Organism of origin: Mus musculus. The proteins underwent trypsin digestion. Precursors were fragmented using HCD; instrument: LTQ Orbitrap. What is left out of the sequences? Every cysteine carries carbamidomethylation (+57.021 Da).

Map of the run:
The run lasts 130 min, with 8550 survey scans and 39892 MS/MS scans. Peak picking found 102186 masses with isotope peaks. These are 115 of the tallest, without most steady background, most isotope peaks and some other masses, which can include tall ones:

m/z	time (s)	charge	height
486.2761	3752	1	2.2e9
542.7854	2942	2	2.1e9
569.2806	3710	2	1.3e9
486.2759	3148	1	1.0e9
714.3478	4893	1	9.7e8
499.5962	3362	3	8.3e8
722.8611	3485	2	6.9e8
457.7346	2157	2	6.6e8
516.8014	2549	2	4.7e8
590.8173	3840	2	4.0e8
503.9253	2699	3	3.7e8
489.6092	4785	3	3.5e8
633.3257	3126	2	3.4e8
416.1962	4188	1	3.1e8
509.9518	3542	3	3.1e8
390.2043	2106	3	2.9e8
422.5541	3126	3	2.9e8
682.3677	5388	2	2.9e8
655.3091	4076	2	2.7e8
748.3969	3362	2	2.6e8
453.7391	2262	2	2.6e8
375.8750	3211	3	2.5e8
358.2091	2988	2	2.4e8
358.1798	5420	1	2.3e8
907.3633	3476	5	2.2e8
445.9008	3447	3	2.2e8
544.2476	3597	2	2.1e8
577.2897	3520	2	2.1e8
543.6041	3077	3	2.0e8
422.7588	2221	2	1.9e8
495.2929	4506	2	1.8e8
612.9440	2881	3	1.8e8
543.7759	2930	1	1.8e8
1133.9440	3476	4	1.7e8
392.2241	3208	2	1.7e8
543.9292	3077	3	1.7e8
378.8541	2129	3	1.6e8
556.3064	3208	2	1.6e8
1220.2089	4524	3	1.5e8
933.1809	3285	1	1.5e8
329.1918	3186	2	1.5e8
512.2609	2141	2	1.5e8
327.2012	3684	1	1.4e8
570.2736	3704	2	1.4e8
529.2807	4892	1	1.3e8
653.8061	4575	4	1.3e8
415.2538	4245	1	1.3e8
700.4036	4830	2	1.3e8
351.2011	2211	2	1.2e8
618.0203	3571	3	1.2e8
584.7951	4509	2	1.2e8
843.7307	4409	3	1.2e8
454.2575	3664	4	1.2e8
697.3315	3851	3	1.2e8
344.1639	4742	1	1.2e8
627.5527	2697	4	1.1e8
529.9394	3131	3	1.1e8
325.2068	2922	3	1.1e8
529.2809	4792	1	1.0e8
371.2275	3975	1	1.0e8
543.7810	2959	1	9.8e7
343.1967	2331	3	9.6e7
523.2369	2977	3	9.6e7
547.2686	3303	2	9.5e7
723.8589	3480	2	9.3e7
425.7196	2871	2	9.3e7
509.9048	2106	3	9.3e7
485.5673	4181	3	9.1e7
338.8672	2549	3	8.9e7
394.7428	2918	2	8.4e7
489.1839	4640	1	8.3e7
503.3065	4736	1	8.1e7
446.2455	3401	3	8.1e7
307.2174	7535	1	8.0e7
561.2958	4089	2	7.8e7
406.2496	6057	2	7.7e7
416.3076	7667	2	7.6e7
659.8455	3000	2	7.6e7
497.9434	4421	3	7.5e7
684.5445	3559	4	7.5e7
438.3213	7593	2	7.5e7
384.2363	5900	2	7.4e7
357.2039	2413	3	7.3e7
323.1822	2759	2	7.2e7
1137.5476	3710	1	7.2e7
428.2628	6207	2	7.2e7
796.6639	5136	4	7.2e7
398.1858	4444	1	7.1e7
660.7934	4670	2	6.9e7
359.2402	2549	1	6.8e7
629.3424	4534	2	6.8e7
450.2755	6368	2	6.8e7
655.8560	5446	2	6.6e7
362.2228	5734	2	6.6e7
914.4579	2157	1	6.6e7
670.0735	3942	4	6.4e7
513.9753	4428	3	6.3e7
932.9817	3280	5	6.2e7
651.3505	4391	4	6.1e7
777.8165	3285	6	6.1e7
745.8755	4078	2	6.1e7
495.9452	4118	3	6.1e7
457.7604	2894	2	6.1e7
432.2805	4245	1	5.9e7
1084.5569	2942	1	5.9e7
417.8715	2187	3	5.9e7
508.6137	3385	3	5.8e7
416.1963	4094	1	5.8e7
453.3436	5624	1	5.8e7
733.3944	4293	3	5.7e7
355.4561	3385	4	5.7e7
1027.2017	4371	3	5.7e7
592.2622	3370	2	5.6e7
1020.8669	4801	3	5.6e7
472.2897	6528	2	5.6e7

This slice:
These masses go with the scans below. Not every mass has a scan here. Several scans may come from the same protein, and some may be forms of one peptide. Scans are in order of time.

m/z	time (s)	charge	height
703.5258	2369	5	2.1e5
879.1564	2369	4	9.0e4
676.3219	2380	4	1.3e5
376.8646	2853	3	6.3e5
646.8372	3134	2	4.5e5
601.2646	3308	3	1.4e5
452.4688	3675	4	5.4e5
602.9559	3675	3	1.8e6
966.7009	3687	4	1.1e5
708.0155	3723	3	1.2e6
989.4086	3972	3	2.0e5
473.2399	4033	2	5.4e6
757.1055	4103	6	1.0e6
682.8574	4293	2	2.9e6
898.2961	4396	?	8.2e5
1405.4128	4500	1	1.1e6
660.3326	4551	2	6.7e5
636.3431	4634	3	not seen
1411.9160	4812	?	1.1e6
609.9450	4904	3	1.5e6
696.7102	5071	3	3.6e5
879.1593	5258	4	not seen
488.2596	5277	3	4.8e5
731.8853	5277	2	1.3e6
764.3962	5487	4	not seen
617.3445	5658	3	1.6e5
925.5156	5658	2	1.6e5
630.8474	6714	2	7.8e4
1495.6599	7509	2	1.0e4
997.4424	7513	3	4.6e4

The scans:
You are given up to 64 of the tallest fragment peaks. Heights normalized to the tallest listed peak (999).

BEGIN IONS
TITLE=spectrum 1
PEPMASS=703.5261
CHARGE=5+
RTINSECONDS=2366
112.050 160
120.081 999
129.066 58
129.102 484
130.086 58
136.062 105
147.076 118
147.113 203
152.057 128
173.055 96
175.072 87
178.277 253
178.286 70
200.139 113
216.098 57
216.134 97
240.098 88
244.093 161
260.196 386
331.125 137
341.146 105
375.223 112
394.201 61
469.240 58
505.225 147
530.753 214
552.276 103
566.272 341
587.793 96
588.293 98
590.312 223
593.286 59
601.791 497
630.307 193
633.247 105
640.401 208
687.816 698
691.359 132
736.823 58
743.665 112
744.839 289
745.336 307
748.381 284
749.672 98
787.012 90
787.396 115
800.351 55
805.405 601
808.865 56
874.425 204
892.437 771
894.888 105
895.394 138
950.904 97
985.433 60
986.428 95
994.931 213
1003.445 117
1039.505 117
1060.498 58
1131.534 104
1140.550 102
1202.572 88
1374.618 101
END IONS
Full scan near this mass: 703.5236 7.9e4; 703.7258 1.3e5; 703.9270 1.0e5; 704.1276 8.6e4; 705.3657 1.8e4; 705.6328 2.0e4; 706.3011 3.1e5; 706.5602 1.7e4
Peak labels: y1 +K 147.113, y2 +I 260.196, y3 +D 375.223, y5 +SQ 590.312, y6 +T 691.359, y7 +G 748.381, y8 +G 805.405, y9 +S 892.437, y10 +F 1039.505, y11 +T 1140.550, b2 +SS 175.072, b5 +SKD 505.225, b10 1060.498, b10^2 530.753, b11 +A 1131.534, b11^2 566.272, b12 +A 1202.572, b12^2 601.791, b13^2 +G 630.307, b14 +D 1374.618, b14^2 687.816, b15^2 +N 744.839, b16^2 +Q 808.865, b18^2 +GD 894.888, b20^2 +EA 994.931, y1-H2O 129.102, y1-NH3 130.086, y8-H2O 787.396, y8-H2O^2 394.201, y9-H2O 874.425, b3-H2O 244.093, b16-NH3^2 800.351, b19-NH3^2 950.904, a2 147.076, int(AG) 129.066, int(GD) 173.055, int(AK) 200.139, int(SQ) 216.098, int(SK) 216.134, int(SQD) 331.125, F immonium 120.081, b15^2 13C 745.336, b18^2 13C 895.394
Sequence: SSSKDSRPSQAAGDNQGDEAKEQTFSGGTSQDIK (prob. 0.99)

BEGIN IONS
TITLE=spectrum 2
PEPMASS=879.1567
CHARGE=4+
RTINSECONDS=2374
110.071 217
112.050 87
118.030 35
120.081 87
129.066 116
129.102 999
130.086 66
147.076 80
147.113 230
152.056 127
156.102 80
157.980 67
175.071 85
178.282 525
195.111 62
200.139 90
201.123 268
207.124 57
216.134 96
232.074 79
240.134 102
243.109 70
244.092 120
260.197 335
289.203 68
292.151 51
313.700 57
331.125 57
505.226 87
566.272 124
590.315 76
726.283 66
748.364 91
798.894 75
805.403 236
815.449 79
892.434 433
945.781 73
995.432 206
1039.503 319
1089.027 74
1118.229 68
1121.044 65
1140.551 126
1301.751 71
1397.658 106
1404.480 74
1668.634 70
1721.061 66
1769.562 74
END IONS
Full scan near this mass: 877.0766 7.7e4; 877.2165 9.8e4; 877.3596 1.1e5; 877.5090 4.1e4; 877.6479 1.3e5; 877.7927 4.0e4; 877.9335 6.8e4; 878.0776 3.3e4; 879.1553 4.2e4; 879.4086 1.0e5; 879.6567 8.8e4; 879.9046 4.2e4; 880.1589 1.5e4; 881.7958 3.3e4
The same neutral mass as scan 1, at another charge and at about the same time. Recurring here: scan 1's b11^2, y1, y2, y5, y8, y9, y10 and y11.
Peak labels: y1 +K 147.113, y2 +I 260.197, y5 +SQD 590.315, y8 +GGT 805.403, y9 +S 892.434, y10 +F 1039.503, y11 +T 1140.551, y13 +EQ 1397.658, y15^2 +AK 798.894, b2 +SS 175.071, b5 +SKD 505.226, b7 +SR 748.364, b11^2 566.272, y1-H2O 129.102, y1-NH3 130.086, b3-H2O 244.092, a2 147.076, int(SQD) 331.125, F immonium 120.081
Sequence: SSSKDSRPSQAAGDNQGDEAKEQTFSGGTSQDIK (prob. 0.90)

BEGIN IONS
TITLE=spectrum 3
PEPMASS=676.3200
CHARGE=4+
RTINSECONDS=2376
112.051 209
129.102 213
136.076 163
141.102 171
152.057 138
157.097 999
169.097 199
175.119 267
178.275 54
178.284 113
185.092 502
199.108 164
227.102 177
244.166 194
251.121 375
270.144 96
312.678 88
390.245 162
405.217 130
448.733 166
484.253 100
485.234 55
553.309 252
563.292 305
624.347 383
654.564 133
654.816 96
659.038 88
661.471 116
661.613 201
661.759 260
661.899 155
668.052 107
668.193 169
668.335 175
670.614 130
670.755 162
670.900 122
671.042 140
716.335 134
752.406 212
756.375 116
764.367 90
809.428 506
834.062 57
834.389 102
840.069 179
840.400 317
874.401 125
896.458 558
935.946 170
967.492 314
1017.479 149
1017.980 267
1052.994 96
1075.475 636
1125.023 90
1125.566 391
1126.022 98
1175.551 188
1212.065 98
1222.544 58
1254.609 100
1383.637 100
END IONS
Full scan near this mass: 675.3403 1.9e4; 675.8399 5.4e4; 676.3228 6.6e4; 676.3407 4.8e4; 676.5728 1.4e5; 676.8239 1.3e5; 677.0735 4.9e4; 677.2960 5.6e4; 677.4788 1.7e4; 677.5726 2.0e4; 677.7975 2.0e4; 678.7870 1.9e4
Peak labels: y1 +R 175.119, y3 +SK 390.245, y4 +Y 553.309, y5 +A 624.347, y5^2 312.678, y7 +GA 752.406, y8 +G 809.428, y8^2 405.217, y9 +S 896.458, y9^2 448.733, y10 +A 967.492, y10^2 484.253, y12 +SA 1125.566, y13 +E 1254.609, y15^2 +KE 756.375, y19^2 935.946, y20^2 +Y 1017.479, y21^2 +A 1052.994, y23^2 +GS 1125.023, y24^2 +T 1175.551, y26^3 +PA 840.069, y27^4 +P 654.564, b2 +SP 185.092, b24^2 1075.475, a2 157.097, int(PA-CO) 141.102, int(PA) 169.097, int(PAT) 270.144, int(PATGSA) 485.234, Y immonium 136.076, y27^4 13C 654.816, y26^3 13C 840.400, y20^2 13C 1017.980
Sequence: SPPATGSAYGSSQKEESAASGGAAYSKR (prob. 0.99)

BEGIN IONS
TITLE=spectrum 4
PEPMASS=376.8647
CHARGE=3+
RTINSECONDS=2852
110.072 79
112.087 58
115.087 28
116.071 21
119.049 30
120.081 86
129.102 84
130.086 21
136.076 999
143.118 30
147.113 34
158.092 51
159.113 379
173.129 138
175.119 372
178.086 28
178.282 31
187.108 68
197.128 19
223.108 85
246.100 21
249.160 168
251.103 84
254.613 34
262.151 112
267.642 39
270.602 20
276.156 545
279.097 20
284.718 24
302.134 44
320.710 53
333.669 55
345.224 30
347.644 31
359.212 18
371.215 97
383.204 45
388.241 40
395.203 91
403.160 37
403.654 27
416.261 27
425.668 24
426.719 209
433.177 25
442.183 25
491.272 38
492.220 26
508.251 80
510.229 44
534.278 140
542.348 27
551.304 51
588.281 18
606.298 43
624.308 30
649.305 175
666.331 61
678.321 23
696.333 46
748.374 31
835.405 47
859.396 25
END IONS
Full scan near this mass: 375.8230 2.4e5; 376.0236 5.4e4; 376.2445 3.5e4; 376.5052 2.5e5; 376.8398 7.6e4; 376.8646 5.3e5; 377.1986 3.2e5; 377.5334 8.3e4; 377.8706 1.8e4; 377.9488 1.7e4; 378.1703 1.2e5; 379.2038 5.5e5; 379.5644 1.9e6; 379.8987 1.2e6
Peak labels: y1 +R 175.119, y3 +GR 388.241, y4 +Y 551.304, y4^2 276.156, y5 +D 666.331, y5^2 333.669, y6^2 +V 383.204, y7^2 +S 426.719, y8^2 +Y 508.251, y1-NH3 158.092, y3-NH3 371.215, y4-NH3 534.278, y4-NH3^2 267.642, y5-NH3 649.305, y6-NH3 748.374, y7-NH3 835.405, a2 249.160, int(SV-CO) 159.113, int(SV) 187.108, int(YS-CO) 223.108, int(YS) 251.103, int(DY) 279.097, int(SVD) 302.134, int(DYGR) 492.220, R-NH3 immonium 112.087, Y immonium 136.076
Sequence: LYSVDYGRR (prob. 0.99)

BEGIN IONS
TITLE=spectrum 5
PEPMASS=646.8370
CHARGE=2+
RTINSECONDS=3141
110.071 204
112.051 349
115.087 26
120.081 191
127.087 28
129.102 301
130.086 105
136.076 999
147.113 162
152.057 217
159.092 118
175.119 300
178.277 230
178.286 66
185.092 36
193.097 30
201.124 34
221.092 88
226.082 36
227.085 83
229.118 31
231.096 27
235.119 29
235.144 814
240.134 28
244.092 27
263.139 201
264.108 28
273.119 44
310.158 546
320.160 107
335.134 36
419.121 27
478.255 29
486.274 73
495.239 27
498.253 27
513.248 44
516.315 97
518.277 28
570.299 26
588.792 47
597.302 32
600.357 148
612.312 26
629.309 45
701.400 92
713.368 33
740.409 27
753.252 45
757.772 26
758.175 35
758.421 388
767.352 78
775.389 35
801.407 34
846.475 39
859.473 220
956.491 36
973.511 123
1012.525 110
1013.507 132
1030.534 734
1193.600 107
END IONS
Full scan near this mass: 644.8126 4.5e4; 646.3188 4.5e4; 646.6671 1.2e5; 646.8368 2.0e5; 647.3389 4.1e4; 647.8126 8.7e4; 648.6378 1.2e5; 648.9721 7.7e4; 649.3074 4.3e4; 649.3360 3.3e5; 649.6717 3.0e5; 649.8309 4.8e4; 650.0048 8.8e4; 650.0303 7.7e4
Peak labels: y1 +K 147.113, y3 +K[Biotin]V 600.357, y4 +T 701.400, y5 +G 758.421, y6 +T 859.473, y7 +N 973.511, y8 +G 1030.534, y9 +Y 1193.600, y9^2 597.302, b2 +VY 263.139, b3 +G 320.160, y1-H2O 129.102, y1-NH3 130.086, y5-H2O 740.409, y7-NH3 956.491, y7-H2O^2 478.255, y8-H2O 1012.525, y8-NH3 1013.507, y9-NH3^2 588.792, a2 235.144, int(YG-CO) 193.097, int(YG) 221.092, int(GNT) 273.119, int(YGN) 335.134, int(GTK[Biotin]-H2O) 495.239, int(GTK[Biotin]) 513.248, Y immonium 136.076
Sequence: VYGNTGTK[Biotin]VK (prob. 0.90)

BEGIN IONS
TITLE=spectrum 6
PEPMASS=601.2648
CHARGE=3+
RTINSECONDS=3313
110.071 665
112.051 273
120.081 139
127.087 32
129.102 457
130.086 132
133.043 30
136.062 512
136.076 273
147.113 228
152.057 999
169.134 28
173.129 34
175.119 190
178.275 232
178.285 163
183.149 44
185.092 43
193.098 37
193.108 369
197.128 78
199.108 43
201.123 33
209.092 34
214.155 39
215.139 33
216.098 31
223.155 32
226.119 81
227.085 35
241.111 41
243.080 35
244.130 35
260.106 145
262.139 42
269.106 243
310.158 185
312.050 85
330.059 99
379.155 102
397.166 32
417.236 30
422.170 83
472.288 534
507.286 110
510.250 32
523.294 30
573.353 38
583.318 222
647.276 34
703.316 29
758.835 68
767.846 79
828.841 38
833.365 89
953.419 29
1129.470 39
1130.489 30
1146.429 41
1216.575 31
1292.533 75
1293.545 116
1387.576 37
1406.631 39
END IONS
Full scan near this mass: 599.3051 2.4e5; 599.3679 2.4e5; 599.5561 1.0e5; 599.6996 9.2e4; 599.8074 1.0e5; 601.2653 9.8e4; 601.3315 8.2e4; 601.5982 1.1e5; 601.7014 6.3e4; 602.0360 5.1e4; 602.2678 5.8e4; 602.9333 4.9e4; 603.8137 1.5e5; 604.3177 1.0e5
Peak labels: y1 +K 147.113, y2 +D 262.139, y3 +C 422.170, y8 1129.470, y9 +Y 1292.533, y10^2 +L 703.316, b2 +HM 269.106, b3 +Q 397.166, b4 +L 510.250, y1-H2O 129.102, y1-NH3 130.086, y2-H2O 244.130, y11-NH3^2 758.835, b3-H2O 379.155, a2 241.111, H immonium 110.071, C(cam) immonium 133.043, Y immonium 136.076, y9 13C 1293.545
Sequence: HMQLYCDRYLCDK (prob. 0.99)

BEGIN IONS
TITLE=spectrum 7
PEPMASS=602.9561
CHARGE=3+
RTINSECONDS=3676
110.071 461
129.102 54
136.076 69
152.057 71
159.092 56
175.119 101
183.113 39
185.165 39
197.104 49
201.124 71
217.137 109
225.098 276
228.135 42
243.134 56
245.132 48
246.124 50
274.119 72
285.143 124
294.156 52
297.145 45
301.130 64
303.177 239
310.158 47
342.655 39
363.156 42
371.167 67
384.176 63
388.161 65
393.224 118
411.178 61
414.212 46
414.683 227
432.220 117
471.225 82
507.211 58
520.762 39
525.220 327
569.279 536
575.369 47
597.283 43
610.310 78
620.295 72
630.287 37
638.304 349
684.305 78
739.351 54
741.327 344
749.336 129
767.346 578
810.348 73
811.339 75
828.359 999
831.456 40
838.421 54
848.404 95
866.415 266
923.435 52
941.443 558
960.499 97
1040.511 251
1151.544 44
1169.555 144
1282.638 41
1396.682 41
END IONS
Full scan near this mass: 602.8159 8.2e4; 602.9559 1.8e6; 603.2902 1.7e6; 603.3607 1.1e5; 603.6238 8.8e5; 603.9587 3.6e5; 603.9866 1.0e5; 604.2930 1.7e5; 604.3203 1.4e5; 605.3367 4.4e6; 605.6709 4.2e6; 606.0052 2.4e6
Peak labels: y1 +R 175.119, y2 +Q 303.177, y3 +E 432.220, y4 +H 569.279, y4^2 285.143, y5 +D 684.305, y5^2 342.655, y6 +G 741.327, y6^2 371.167, y7 +S 828.359, y7^2 414.683, y8 +L 941.443, y8^2 471.225, y9 +V 1040.511, y9^2 520.762, y10 +E 1169.555, y11 +L 1282.638, y12 +N 1396.682, b2 +HS 225.098, b3 +W 411.178, b4 +N 525.220, b5 +L 638.304, b6 +E 767.346, b6^2 384.176, b7 +V 866.415, y3-H2O 414.212, y7-H2O 810.348, y7-NH3 811.339, y8-H2O 923.435, y10-H2O 1151.544, b4-H2O 507.211, b5-H2O 620.295, b6-H2O 749.336, b7-H2O 848.404, a2 197.104, a5 610.310, a6 739.351, a7 838.421, precursor-NH3^3 597.283, int(LS-H2O) 183.113, int(LS) 201.124, int(NL) 228.135, int(LE) 243.134, int(SW-CO) 246.124, int(SW) 274.119, int(WN) 301.130, int(SWN) 388.161, H immonium 110.071, W immonium 159.092
Sequence: HSWNLEVLSGDHEQR (prob. 0.99)

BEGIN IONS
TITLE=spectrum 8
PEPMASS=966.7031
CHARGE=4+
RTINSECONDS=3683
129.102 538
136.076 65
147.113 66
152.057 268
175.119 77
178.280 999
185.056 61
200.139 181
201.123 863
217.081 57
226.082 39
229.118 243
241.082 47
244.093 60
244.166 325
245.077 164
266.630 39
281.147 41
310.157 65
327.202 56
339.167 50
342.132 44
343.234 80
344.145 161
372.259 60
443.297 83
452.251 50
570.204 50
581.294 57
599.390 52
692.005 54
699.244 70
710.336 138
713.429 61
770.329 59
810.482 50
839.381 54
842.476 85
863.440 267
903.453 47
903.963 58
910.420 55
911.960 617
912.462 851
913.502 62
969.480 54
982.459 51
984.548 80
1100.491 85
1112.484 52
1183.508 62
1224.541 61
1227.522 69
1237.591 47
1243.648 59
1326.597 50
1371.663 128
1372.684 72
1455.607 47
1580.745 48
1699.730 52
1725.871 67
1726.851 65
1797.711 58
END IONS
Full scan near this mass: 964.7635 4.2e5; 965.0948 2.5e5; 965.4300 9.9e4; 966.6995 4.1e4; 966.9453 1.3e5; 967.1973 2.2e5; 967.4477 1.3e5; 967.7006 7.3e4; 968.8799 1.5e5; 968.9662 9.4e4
Peak labels: y1 +K 147.113, y2 +P 244.166, y3 +K 372.259, y4 +A 443.297, y6 +GV 599.390, y7 +N 713.429, y8 +E 842.476, y9 +A 913.502, y10 +A 984.548, y13 +EEE 1371.663, y17 1725.871, y17^2 863.440, y18^2 +P 911.960, b2 +DL 229.118, b3 +D 344.145, b9 1100.491, b11 +PE 1326.597, b12 +E 1455.607, y1-H2O 129.102, y18-NH3^2 903.453, b5-NH3 570.204, b6-NH3 699.244, a2 201.123, int(AK) 200.139, int(DE-CO) 217.081, int(EN-H2O) 226.082, int(EN) 244.093, int(DE) 245.077, int(PPSG) 339.167, int(PPSGI) 452.251, int(PPSGIE) 581.294, y18^2 13C 912.462
Sequence: DLDENEVERPEEENASANPPSGIEEEAAENGVAKPK (prob. 0.90)

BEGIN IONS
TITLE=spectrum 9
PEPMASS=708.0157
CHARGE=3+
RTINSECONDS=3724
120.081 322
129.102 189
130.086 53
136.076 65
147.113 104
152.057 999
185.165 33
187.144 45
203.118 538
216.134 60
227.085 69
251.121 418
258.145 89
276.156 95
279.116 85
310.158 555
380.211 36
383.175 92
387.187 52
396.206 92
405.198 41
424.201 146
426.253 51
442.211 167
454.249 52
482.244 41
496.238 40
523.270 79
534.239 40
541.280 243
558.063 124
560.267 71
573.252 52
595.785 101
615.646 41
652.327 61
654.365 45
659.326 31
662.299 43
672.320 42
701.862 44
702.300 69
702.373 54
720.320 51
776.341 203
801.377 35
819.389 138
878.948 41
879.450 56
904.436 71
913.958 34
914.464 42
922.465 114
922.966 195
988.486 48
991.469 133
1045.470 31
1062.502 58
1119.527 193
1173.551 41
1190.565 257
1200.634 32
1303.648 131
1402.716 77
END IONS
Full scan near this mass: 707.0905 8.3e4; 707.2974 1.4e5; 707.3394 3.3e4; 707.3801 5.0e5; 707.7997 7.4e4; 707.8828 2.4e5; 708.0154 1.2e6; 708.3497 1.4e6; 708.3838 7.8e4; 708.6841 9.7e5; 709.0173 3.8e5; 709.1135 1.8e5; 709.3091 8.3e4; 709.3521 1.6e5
Peak labels: y1 +K 147.113, y2 +E 276.156, y3 +E 405.198, y4 +E 534.239, y5 +Q 662.299, y6 +N 776.341, y7 +K 904.436, y8 +S 991.469, y8^2 496.238, y9 +A 1062.502, y10 +G 1119.527, y10^2 560.267, y11 +A 1190.565, y11^2 595.785, y12 +I 1303.648, y12^2 652.327, y13 +V 1402.716, y13^2 701.862, y14^2 +K[Biotin] 878.948, y15^2 +S 922.465, b2 +FM 279.116, b4 +SK[Biotin] 720.320, b5 +V 819.389, y1-H2O 129.102, y1-NH3 130.086, y2-H2O 258.145, y3-H2O 387.187, y9-NH3 1045.470, y15-NH3^2 913.958, b5-H2O 801.377, b6-H2O 914.464, a2 251.121, int(SK) 216.134, int(SK[Biotin]-H2O) 424.201, int(K[Biotin]V-CO) 426.253, int(SK[Biotin]) 442.211, int(K[Biotin]V) 454.249, int(SK[Biotin]V-H2O) 523.270, int(SK[Biotin]V) 541.280, int(MSK[Biotin]) 573.252, int(SK[Biotin]VI) 654.365, int(MSK[Biotin]V) 672.320, F immonium 120.081, y14^2 13C 879.450, y15^2 13C 922.966
Sequence: FMSK[Biotin]VIAGASKNQEEEK (prob. 0.90)

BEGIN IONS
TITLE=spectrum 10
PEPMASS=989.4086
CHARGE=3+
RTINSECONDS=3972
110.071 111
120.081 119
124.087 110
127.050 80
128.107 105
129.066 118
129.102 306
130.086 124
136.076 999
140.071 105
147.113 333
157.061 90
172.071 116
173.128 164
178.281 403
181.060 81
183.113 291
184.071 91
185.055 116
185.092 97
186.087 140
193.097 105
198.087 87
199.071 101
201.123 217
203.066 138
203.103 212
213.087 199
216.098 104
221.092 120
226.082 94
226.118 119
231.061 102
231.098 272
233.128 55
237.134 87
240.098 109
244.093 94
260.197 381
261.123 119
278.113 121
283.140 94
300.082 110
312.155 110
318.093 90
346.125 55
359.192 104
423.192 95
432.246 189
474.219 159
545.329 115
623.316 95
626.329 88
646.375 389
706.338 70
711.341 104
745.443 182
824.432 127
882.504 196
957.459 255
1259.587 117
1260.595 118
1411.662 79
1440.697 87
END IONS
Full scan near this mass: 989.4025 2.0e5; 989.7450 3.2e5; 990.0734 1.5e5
Peak labels: y1 +K 147.113, y2 +I 260.197, y4 +GD 432.246, y5 +I 545.329, y6 +T 646.375, y7 +V 745.443, y8 +H 882.504, b2 +VT 201.123, y1-H2O 129.102, y1-NH3 130.086, b2-H2O 183.113, b3-H2O 312.155, a2 173.128, int(DDS-H2O) 300.082, int(DDS) 318.093, int(TED) 346.125, H immonium 110.071
Sequence: VTETEDDSDSDSDDDEDDVHVTIGDIK (prob. 0.90)

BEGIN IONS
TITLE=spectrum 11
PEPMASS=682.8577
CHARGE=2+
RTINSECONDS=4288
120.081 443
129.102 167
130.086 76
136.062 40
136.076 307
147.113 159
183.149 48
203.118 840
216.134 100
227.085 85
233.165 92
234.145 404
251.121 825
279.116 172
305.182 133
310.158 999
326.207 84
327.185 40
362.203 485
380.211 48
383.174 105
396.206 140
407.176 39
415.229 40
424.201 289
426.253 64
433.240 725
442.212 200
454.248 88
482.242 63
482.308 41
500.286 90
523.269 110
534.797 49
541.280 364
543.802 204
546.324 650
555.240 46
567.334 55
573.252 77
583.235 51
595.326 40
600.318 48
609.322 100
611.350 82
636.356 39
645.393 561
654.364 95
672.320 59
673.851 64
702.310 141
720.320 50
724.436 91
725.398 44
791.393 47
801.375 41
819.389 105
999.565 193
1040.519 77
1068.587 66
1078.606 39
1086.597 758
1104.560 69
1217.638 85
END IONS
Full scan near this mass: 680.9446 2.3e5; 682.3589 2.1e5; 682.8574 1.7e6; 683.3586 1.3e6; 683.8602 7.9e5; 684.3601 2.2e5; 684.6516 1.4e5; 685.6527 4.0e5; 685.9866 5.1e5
Relative to scan 9, this peptide measures about 757.32 Da lighter. Shared peaks include scan 9's b2, b4, b5 and y1. Shifted by that mass: that scan's y8 to 234.145 (y2 here), y9 to 305.182 (y3 here), y10 to 362.203 (y4 here), y11 to 433.240 (y5 here), y12 to 546.324 (y6 here).
Peak labels: y1 +K 147.113, y2 +S 234.145, y3 +A 305.182, y4 +G 362.203, y5 +A 433.240, y6 +I 546.324, y7 +V 645.393, y8 +K[Biotin] 999.565, y8^2 500.286, y9 +S 1086.597, y9^2 543.802, y10 +M 1217.638, y10^2 609.322, b2 +FM 279.116, b4 +SK[Biotin] 720.320, b5 +V 819.389, y1-H2O 129.102, y1-NH3 130.086, y2-H2O 216.134, y5-H2O 415.229, y9-H2O 1068.587, y9-H2O^2 534.797, y10-H2O^2 600.318, b4-H2O 702.310, b5-H2O 801.375, a2 251.121, a5 791.393, precursor-H2O^2 673.851, int(SK[Biotin]-H2O) 424.201, int(K[Biotin]V-CO) 426.253, int(SK[Biotin]) 442.212, int(K[Biotin]V) 454.248, int(SK[Biotin]V-H2O) 523.269, int(SK[Biotin]V) 541.280, int(MSK[Biotin]-H2O) 555.240, int(K[Biotin]VI) 567.334, int(MSK[Biotin]) 573.252, int(SK[Biotin]VI) 654.364, int(MSK[Biotin]V) 672.320, F immonium 120.081
Sequence: FMSK[Biotin]VIAGASK (prob. 0.90)

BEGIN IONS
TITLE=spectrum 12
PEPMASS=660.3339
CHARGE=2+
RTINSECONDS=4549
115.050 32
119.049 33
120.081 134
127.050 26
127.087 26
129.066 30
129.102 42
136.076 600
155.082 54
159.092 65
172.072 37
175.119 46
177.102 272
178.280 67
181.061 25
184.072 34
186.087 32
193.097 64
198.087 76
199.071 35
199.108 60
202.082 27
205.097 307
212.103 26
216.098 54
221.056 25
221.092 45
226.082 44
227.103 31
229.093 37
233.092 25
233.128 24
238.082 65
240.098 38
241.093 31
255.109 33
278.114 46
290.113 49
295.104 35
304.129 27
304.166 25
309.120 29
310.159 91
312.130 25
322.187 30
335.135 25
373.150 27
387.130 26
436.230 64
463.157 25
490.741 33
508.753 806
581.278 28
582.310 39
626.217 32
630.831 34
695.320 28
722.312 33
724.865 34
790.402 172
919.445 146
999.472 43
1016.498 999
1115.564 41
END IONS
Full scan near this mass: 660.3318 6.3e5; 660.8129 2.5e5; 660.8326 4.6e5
Peak labels: y1 +R 175.119, y2 +F 322.187, y3 +N 436.230, y4 +K[Biotin] 790.402, y5 +E 919.445, y6 +P 1016.498, y6^2 508.753, y7 +V 1115.564, b2 +GF 205.097, b3 +V 304.166, y6-NH3 999.472, b7-H2O^2 490.741, a2 177.102, int(PE-CO) 199.108, int(PE) 227.103, int(PEK[Biotin]) 581.278, int(PEK[Biotin]N) 695.320, F immonium 120.081
Sequence: GFVPEK[Biotin]NFR (prob. 0.90)

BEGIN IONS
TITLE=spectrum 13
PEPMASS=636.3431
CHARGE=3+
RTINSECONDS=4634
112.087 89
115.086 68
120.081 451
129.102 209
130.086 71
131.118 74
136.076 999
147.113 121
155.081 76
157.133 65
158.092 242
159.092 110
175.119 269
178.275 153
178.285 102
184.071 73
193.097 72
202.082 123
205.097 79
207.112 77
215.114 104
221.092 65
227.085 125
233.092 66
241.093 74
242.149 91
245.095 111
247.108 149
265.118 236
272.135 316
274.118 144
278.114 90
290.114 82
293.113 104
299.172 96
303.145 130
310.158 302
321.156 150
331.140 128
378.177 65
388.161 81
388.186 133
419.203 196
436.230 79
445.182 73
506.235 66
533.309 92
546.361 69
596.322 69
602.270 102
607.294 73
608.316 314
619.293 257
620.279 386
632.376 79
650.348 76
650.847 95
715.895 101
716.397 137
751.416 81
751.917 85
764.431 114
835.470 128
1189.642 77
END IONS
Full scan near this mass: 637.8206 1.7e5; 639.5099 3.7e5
Peak labels: y1 +K 147.113, y5 546.361, y7 +SM 764.431, y8 +A 835.470, y9 +K[Biotin] 1189.642, y11^2 +LQ 715.895, y12^2 +A 751.416, b2 +EY 293.113, y1-H2O 129.102, y1-NH3 130.086, y10-H2O^2 650.348, y10-NH3^2 650.847, b3-H2O 388.186, b9-NH3^2 607.294, a2 265.118, int(ASM) 290.114, int(LQK[Biotin]) 596.322, Y immonium 136.076, y11^2 13C 716.397, y12^2 13C 751.917
Sequence: EYLALQK[Biotin]ASMASLKK (prob. 0.90)

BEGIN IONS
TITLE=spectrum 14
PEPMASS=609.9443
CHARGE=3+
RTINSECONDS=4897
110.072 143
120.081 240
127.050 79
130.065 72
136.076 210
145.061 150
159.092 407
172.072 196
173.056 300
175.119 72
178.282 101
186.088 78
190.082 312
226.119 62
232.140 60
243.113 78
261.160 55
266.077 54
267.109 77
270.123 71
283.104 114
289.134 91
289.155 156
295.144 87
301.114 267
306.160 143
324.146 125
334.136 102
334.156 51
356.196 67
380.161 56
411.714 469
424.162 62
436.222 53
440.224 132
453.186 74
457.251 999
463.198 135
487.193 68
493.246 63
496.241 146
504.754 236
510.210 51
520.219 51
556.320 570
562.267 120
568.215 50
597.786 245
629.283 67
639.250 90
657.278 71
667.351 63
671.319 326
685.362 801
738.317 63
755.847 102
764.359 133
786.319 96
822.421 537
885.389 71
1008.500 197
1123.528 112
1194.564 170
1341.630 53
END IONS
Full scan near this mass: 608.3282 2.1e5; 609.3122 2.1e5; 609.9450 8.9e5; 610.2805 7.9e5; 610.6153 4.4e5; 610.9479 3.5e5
Peak labels: y1 +R 175.119, y2 +G 232.140, y4 +PQ 457.251, y5 +V 556.320, y6 +E 685.362, y7 +H 822.421, y7^2 411.714, y8 +W 1008.500, y8^2 504.754, y9 +D 1123.528, y9^2 562.267, y10 +A 1194.564, y10^2 597.786, y11 +F 1341.630, y11^2 671.319, y12^2 +W 764.359, b2 +DG 173.056, b3 +Q 301.114, b4 +W 487.193, y4-NH3 440.224, y6-H2O 667.351, y8-NH3^2 496.241, y12-NH3^2 755.847, b3-H2O 283.104, a2 145.061, int(GQ) 186.088, int(PQ) 226.119, int(HE) 267.109, int(WF-CO) 306.160, int(WH) 324.146, int(WF) 334.156, int(WHE) 453.186, int(ADWH) 510.210, int(WFAD) 520.219, int(DWHE) 568.215, H immonium 110.072, F immonium 120.081, W immonium 159.092
Sequence: DGQWFADWHEVPQGR (prob. 0.99)

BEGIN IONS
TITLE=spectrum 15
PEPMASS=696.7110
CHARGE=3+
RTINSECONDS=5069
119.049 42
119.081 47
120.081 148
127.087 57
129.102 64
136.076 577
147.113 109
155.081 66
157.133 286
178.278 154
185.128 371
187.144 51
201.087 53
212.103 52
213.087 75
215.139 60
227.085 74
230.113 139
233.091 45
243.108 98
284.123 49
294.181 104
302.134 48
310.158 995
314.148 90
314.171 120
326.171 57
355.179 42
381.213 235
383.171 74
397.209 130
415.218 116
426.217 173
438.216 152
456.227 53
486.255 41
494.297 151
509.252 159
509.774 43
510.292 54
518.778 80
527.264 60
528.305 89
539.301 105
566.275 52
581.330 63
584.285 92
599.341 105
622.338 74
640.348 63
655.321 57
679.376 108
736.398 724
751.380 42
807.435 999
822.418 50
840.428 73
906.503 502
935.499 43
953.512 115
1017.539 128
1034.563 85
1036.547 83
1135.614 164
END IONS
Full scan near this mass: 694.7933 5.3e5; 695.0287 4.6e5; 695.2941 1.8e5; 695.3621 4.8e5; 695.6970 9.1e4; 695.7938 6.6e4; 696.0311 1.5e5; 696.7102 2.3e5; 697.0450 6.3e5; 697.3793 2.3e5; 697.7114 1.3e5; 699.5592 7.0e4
Peak labels: y1 +K 147.113, y2 +F 294.181, y3 +S 381.213, y4 +L 494.297, y6 +GQ 679.376, y7 +G 736.398, y8 +A 807.435, y9 +V 906.503, y10 +Q 1034.563, y11 +T 1135.614, b2 +LA 185.128, b3 +E 314.171, b4 +T 415.218, b5 +L 528.305, b6 +A 599.341, b7 +K[Biotin] 953.512, y1-H2O 129.102, y10-NH3 1017.539, b4-H2O 397.209, b5-H2O 510.292, b6-H2O 581.330, b7-H2O 935.499, b8-H2O 1036.547, b8-H2O^2 518.778, a2 157.133, int(TL-CO) 187.144, int(AE) 201.087, int(TQ-H2O) 212.103, int(TL) 215.139, int(TQ) 230.113, int(GGQ) 243.108, int(AET-H2O) 284.123, int(AET) 302.134, int(AGGQ) 314.148, int(AK[Biotin]) 426.217, int(K[Biotin]T-H2O) 438.216, int(K[Biotin]T) 456.227, int(AK[Biotin]T-H2O) 509.252, int(AK[Biotin]T) 527.264, int(LAK[Biotin]) 539.301, int(K[Biotin]TQ-H2O) 566.275, int(K[Biotin]TQ) 584.285, int(TLAK[Biotin]) 640.348, int(AK[Biotin]TQ) 655.321, F immonium 120.081
Sequence: LAETLAK[Biotin]TQVAGGQLSFK (prob. 0.90)

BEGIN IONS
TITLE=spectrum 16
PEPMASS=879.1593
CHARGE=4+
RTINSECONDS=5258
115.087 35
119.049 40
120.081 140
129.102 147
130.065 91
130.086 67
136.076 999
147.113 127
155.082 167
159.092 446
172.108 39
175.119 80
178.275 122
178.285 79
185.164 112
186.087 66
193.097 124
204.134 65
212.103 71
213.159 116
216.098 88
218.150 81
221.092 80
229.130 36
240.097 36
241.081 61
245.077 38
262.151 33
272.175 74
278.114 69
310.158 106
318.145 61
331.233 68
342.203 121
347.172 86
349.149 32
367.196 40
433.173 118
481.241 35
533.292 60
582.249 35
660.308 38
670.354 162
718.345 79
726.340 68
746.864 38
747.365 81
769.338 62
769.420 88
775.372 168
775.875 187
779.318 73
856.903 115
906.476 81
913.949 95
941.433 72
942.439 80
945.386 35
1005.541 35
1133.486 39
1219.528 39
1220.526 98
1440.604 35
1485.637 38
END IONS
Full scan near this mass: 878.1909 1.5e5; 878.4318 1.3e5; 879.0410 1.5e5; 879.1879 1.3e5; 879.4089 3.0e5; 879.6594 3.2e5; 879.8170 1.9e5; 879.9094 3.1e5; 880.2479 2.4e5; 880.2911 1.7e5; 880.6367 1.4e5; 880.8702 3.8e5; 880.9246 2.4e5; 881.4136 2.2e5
Peak labels: y1 +K 147.113, y2 +A 218.150, y3 +L 331.233, y5 +SD 533.292, y6 +H 670.354, y7 +V 769.420, y8 +H 906.476, y9 +V 1005.541, y12^2 +PW[Dioxidation]D 718.345, y13^2 +G 746.864, y14^2 +G 775.372, y15^2 +Y 856.903, b2 +LV 213.159, b3 +E 342.203, y1-H2O 129.102, y1-NH3 130.086, a2 185.164, int(GP) 155.082, int(YG-CO) 193.097, int(GGP) 212.103, int(GGT) 216.098, int(YG) 221.092, int(DE) 245.077, int(YGG) 278.114, int(W[Dioxidation]DV) 433.173, Y immonium 136.076, W immonium 159.092, y14^2 13C 775.875
Sequence: LVELSGGTGGDEEEEWLYGGPW[Dioxidation]DVHVHSDLAK (prob. 0.40)

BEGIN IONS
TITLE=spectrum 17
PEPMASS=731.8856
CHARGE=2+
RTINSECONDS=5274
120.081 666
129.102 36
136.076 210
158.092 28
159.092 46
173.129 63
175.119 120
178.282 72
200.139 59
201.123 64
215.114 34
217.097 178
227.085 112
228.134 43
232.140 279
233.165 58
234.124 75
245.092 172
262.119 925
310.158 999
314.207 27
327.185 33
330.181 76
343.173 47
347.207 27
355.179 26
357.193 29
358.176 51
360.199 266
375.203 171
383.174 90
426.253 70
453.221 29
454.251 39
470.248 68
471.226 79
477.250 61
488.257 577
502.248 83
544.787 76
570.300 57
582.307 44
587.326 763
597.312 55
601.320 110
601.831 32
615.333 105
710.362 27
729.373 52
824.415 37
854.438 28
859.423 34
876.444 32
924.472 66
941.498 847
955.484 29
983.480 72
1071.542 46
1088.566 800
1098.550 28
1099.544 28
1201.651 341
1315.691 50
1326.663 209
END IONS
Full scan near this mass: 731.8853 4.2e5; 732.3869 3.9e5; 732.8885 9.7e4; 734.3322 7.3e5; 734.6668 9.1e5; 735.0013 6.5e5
Peak labels: y1 +R 175.119, y2 +G 232.140, y3 +Q 360.199, y4 +Q 488.257, y5 +V 587.326, y6 +K[Biotin] 941.498, y7 +F 1088.566, y7^2 544.787, y8 +L 1201.651, y9 +N 1315.691, b2 +FN 262.119, b3 +L 375.203, b5 +FK[Biotin] 876.444, y1-NH3 158.092, y2-NH3 215.114, y3-NH3 343.173, y4-H2O 470.248, y4-NH3 471.226, y5-NH3 570.300, y6-NH3 924.472, y7-NH3 1071.542, b2-NH3 245.092, b3-H2O 357.193, b3-NH3 358.176, b5-NH3 859.423, a2 234.124, a3 347.207, int(NL-CO) 200.139, int(NL) 228.134, int(K[Biotin]V-CO) 426.253, int(K[Biotin]V) 454.251, int(FK[Biotin]) 502.248, int(K[Biotin]VQ) 582.307, int(FK[Biotin]V) 601.320, int(LFK[Biotin]) 615.333, int(K[Biotin]VQQ) 710.362, int(NLFK[Biotin]) 729.373, F immonium 120.081
Sequence: FNLFK[Biotin]VQQGR (prob. 0.90)

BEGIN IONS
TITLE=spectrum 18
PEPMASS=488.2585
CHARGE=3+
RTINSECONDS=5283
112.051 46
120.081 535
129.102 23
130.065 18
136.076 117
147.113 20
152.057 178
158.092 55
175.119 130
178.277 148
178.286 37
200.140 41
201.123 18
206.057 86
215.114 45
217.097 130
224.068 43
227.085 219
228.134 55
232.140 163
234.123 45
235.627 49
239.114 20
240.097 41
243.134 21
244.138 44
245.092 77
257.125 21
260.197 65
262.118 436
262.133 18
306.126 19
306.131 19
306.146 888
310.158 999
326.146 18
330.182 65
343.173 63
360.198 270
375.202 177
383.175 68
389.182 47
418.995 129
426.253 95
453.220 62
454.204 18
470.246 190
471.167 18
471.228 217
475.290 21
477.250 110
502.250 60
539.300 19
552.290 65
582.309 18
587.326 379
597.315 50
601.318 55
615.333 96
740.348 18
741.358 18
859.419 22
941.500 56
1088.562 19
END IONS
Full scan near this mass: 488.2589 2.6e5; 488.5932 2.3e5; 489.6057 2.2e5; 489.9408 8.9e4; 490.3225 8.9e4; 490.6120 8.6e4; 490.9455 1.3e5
The same neutral mass as scan 17, at another charge and at about the same time. The peaks in common include scan 17's b2, b3, y1, y2, y3, y5, y6 and y7.
Peak labels: y1 +R 175.119, y2 +G 232.140, y3 +Q 360.198, y5 +VQ 587.326, y6 +K[Biotin] 941.500, y7 +F 1088.562, b2 +FN 262.118, b3 +L 375.202, b7^2 552.290, y1-NH3 158.092, y2-NH3 215.114, y3-NH3 343.173, y4-H2O 470.246, y4-NH3 471.228, b2-NH3 245.092, b5-NH3 859.419, a2 234.123, int(K[Biotin]VQ) 582.309, int(FK[Biotin]V) 601.318, int(LFK[Biotin]) 615.333, F immonium 120.081
Sequence: FNLFK[Biotin]VQQGR (prob. 0.90)

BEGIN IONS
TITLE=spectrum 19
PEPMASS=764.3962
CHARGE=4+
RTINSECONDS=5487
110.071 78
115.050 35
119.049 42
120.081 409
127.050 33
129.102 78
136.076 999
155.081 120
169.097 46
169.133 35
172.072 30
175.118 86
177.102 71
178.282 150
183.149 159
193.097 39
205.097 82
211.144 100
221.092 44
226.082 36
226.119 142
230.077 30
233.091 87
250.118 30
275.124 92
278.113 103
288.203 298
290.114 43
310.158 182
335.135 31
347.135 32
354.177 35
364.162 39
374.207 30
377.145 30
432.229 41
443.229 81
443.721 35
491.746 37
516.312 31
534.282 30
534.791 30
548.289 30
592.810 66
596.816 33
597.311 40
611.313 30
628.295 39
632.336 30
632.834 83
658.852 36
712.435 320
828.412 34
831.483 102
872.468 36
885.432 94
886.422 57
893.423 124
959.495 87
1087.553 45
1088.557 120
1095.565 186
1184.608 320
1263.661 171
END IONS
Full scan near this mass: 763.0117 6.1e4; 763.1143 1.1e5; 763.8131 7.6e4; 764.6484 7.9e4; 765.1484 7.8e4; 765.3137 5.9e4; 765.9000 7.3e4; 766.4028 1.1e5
Peak labels: y1 +R 175.118, y2 +L 288.203, y4 +LD 516.312, y6 +PV 712.435, y7 +C 872.468, y8 +S 959.495, y10 +GA 1087.553, y11 +P 1184.608, y11^2 592.810, b2 +HH 275.124, b5 +PQQ 628.295, b7 +LS 828.412, b8 +G 885.432, b9^2 +P 491.746, b10 +L 1095.565, b10^2 548.289, b11^2 +P 596.816, b12 +A 1263.661, b12^2 632.336, int(GP) 155.081, int(PA) 169.097, int(PL-CO) 183.149, int(PL) 211.144, int(PQ) 226.119, int(PQQ) 354.177, int(PLY) 374.207, int(PQQLSG) 611.313, H immonium 110.071, F immonium 120.081, Y immonium 136.076
Sequence: HHPQQLSGPLPAPLYSFPGASCPVLDLR (prob. 0.99)

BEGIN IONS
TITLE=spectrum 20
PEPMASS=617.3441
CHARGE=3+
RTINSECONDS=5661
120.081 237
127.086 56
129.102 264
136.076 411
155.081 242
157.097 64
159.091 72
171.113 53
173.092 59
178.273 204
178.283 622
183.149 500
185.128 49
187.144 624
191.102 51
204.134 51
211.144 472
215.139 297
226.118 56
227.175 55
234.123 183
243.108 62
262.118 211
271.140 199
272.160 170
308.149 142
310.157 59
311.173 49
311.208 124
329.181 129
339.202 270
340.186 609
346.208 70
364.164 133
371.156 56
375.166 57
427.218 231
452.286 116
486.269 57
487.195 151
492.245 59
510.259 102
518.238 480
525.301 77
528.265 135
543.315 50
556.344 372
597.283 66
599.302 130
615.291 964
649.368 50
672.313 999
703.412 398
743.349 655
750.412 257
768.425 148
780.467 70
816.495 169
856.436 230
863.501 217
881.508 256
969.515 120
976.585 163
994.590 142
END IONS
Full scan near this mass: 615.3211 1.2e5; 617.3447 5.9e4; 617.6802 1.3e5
Peak labels: y2 +GK 204.134, y3 +C 364.164, y5 +PG 518.238, y6 +P 615.291, y6^2 308.149, y7 +G 672.313, y8 +A 743.349, y9 +L 856.436, y10 +L 969.515, b2 +TL 215.139, b3 +G 272.160, b6 +LGT 543.315, b9 +PAG 768.425, b10 +I 881.508, b11 +L 994.590, y1-H2O 129.102, b6-H2O 525.301, b9-H2O 750.412, b10-H2O 863.501, b11-H2O 976.585, a2 187.144, int(GP-CO) 127.086, int(GP) 155.081, int(LG) 171.113, int(LA) 185.128, int(PAG) 226.118, int(IL) 227.175, int(GLGT) 329.181, int(PAGI) 339.202, int(PAGIL) 452.286
Sequence: TLGLGTPAGILLAGPPGCGK (prob. 0.99)

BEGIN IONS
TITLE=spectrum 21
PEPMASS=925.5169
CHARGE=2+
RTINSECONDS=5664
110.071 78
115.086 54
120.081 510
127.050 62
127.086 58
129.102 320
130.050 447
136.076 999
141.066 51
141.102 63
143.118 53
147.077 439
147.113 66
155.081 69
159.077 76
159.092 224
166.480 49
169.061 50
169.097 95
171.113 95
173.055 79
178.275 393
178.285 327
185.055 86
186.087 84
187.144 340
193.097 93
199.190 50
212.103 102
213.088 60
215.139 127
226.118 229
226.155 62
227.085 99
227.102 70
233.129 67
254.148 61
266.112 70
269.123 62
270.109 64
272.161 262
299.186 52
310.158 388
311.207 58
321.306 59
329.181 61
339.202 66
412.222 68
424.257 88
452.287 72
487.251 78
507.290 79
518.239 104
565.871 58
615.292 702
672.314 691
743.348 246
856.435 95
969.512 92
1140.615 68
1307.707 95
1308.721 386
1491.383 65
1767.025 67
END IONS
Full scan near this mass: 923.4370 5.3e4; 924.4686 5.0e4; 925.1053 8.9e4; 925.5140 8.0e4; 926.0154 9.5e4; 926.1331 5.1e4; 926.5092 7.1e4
The same neutral mass as scan 20, in a different charge state and at about the same time. Shared peaks include scan 20's b2, b3, y5, y6, y7, y8, y9 and y10.
Peak labels: y1 +K 147.113, y5 518.239, y6 +P 615.292, y7 +G 672.314, y8 +A 743.348, y9 +L 856.435, y10 +L 969.512, y14 1307.707, b2 +TL 215.139, b3 +G 272.161, y1-H2O 129.102, b3-H2O 254.148, b5-H2O 424.257, a2 187.144, int(PAG) 226.118, int(GLGT) 329.181, int(PAGI) 339.202, int(PAGIL) 452.287
Sequence: TLGLGTPAGILLAGPPGCGK (prob. 0.99)

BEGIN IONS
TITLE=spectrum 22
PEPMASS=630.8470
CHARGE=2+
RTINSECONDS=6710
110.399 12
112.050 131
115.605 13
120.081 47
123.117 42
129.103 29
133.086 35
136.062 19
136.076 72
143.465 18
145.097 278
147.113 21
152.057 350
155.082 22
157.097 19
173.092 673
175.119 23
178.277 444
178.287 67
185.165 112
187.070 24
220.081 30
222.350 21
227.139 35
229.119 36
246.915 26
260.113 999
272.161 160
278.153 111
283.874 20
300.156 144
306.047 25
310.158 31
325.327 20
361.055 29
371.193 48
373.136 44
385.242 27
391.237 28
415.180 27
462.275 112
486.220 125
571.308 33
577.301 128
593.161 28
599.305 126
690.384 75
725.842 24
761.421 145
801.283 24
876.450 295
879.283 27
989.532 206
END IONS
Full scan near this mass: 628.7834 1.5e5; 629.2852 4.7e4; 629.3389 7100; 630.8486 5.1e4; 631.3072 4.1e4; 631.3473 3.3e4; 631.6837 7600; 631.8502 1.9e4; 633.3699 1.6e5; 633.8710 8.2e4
Peak labels: y1 +K 147.113, y2 +M 278.153, y3 +L 391.237, y4 +A 462.275, y5 +D 577.301, y6 +I 690.384, y7 +A 761.421, y8 +D 876.450, y9 +L 989.532, b2 +TA 173.092, b3 +V 272.161, b4 +L 385.242, b6 +DA 571.308, y1-H2O 129.103, b2-H2O 155.082, a2 145.097, int(DA) 187.070, int(LD) 229.119, int(LDA) 300.156, int(AIDA) 371.193, int(DAID) 415.180
Sequence: TAVLDAIDALMK (prob. 0.99)

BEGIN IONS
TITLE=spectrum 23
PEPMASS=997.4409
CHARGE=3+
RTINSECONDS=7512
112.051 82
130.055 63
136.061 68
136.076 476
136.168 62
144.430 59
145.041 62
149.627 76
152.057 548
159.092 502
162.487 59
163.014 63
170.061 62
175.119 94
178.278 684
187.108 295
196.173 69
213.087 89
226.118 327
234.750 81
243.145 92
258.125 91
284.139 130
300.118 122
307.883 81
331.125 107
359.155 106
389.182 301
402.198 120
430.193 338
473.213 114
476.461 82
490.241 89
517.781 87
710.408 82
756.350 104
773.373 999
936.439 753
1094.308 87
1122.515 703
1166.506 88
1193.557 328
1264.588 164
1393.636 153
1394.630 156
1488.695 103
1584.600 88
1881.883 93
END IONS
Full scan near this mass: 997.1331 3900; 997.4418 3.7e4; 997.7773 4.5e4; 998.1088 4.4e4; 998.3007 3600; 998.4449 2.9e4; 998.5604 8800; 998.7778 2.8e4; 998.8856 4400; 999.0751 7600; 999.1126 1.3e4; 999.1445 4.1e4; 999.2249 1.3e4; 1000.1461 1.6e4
Peak labels: y1 +R 175.119, y3 +WE 490.241, y5 +PW 773.373, y6 +Y 936.439, y7 +W 1122.515, y8 +A 1193.557, y9 +A 1264.588, y10 +E 1393.636, b4 359.155, b5 +A 430.193, y3-NH3 473.213, y5-NH3 756.350, a2 187.108, a5 402.198, int(PD) 213.087, int(PQ) 226.118, int(AW) 258.125, int(PW) 284.139, int(PDS) 300.118, int(PQY) 389.182, Y immonium 136.076, W immonium 159.092, y10 13C 1394.630
Sequence: DVSGAMPDSYSPQYVEAAWYPWWER (prob. 0.90)

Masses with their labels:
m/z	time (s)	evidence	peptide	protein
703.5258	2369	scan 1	SSSKDSRPSQAAGDNQGDEAKEQTFSGGTSQDIK	Thrap3
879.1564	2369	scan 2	SSSKDSRPSQAAGDNQGDEAKEQTFSGGTSQDIK	Thrap3
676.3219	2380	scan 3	SPPATGSAYGSSQKEESAASGGAAYSKR	Thrap3
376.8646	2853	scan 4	LYSVDYGRR	Nvl
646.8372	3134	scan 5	VYGNTGTK[Biotin]VK	Fip1l1
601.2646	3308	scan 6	HMQLYCDRYLCDK	Mcm5
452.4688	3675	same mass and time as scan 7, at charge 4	HSWNLEVLSGDHEQR	Larp7
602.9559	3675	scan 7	HSWNLEVLSGDHEQR	Larp7
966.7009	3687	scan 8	DLDENEVERPEEENASANPPSGIEEEAAENGVAKPK	Fip1l1
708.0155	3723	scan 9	FMSK[Biotin]VIAGASKNQEEEK	Thrap3
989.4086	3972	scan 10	VTETEDDSDSDSDDDEDDVHVTIGDIK	Fip1l1
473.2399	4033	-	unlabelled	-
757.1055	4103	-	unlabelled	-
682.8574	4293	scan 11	FMSK[Biotin]VIAGASK	Thrap3
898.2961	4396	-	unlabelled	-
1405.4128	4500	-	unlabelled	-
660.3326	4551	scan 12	GFVPEK[Biotin]NFR	Thrap3
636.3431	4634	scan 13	EYLALQK[Biotin]ASMASLKK	Larp7
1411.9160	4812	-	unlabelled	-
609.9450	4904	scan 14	DGQWFADWHEVPQGR	Nsun2
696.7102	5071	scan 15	LAETLAK[Biotin]TQVAGGQLSFK	Rangap1
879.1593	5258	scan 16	LVELSGGTGGDEEEEWLYGGPW[Dioxidation]DVHVHSDLAK (only a guess)	Fip1l1, if the peptide is right
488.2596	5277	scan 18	FNLFK[Biotin]VQQGR	a variant or close relative of Fip1l1
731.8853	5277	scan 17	FNLFK[Biotin]VQQGR	a variant or close relative of Fip1l1
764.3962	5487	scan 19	HHPQQLSGPLPAPLYSFPGASCPVLDLR	Ncor2
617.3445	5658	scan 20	TLGLGTPAGILLAGPPGCGK	Nvl
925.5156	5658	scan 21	TLGLGTPAGILLAGPPGCGK	Nvl
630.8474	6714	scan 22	TAVLDAIDALMK	Rangap1
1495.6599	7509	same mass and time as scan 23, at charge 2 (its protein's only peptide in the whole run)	DVSGAMPDSYSPQYVEAAWYPWWER	Vars1 (rests on one peptide)
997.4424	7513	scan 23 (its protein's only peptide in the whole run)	DVSGAMPDSYSPQYVEAAWYPWWER	Vars1 (rests on one peptide)

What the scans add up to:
- Scans 1, 2, 3, 9, 11 and 12: 5 peptides of Thyroid hormone receptor-associated protein 3 (Thrap3, Q569Z6). These scans cover residues 182-215, 320-347, 449-465 and 511-519 of its 951 residues.
- Scans 4, 20 and 21: 2 peptides of Nuclear valosin-containing protein-like (Nvl, Q9DBY8). These scans cover residues 42-50 and 608-627 of its 855 residues.
- Scans 5, 8, 10, 17 and 18: 4 peptides of Pre-mRNA 3'-end-processing factor FIP1 (Fip1l1, Q9D824) or of its close relatives. Scan 16 may belong here too.
- Scans 7 and 13: 2 peptides of La-related protein 7 (Larp7, Q05CL8). These scans cover residues 386-400 and 505-519 of its 570 residues.
- Scans 15 and 22: 2 peptides of Ran GTPase-activating protein 1 (Rangap1, P46061). These scans cover residues 9-26 and 490-501 of its 589 residues.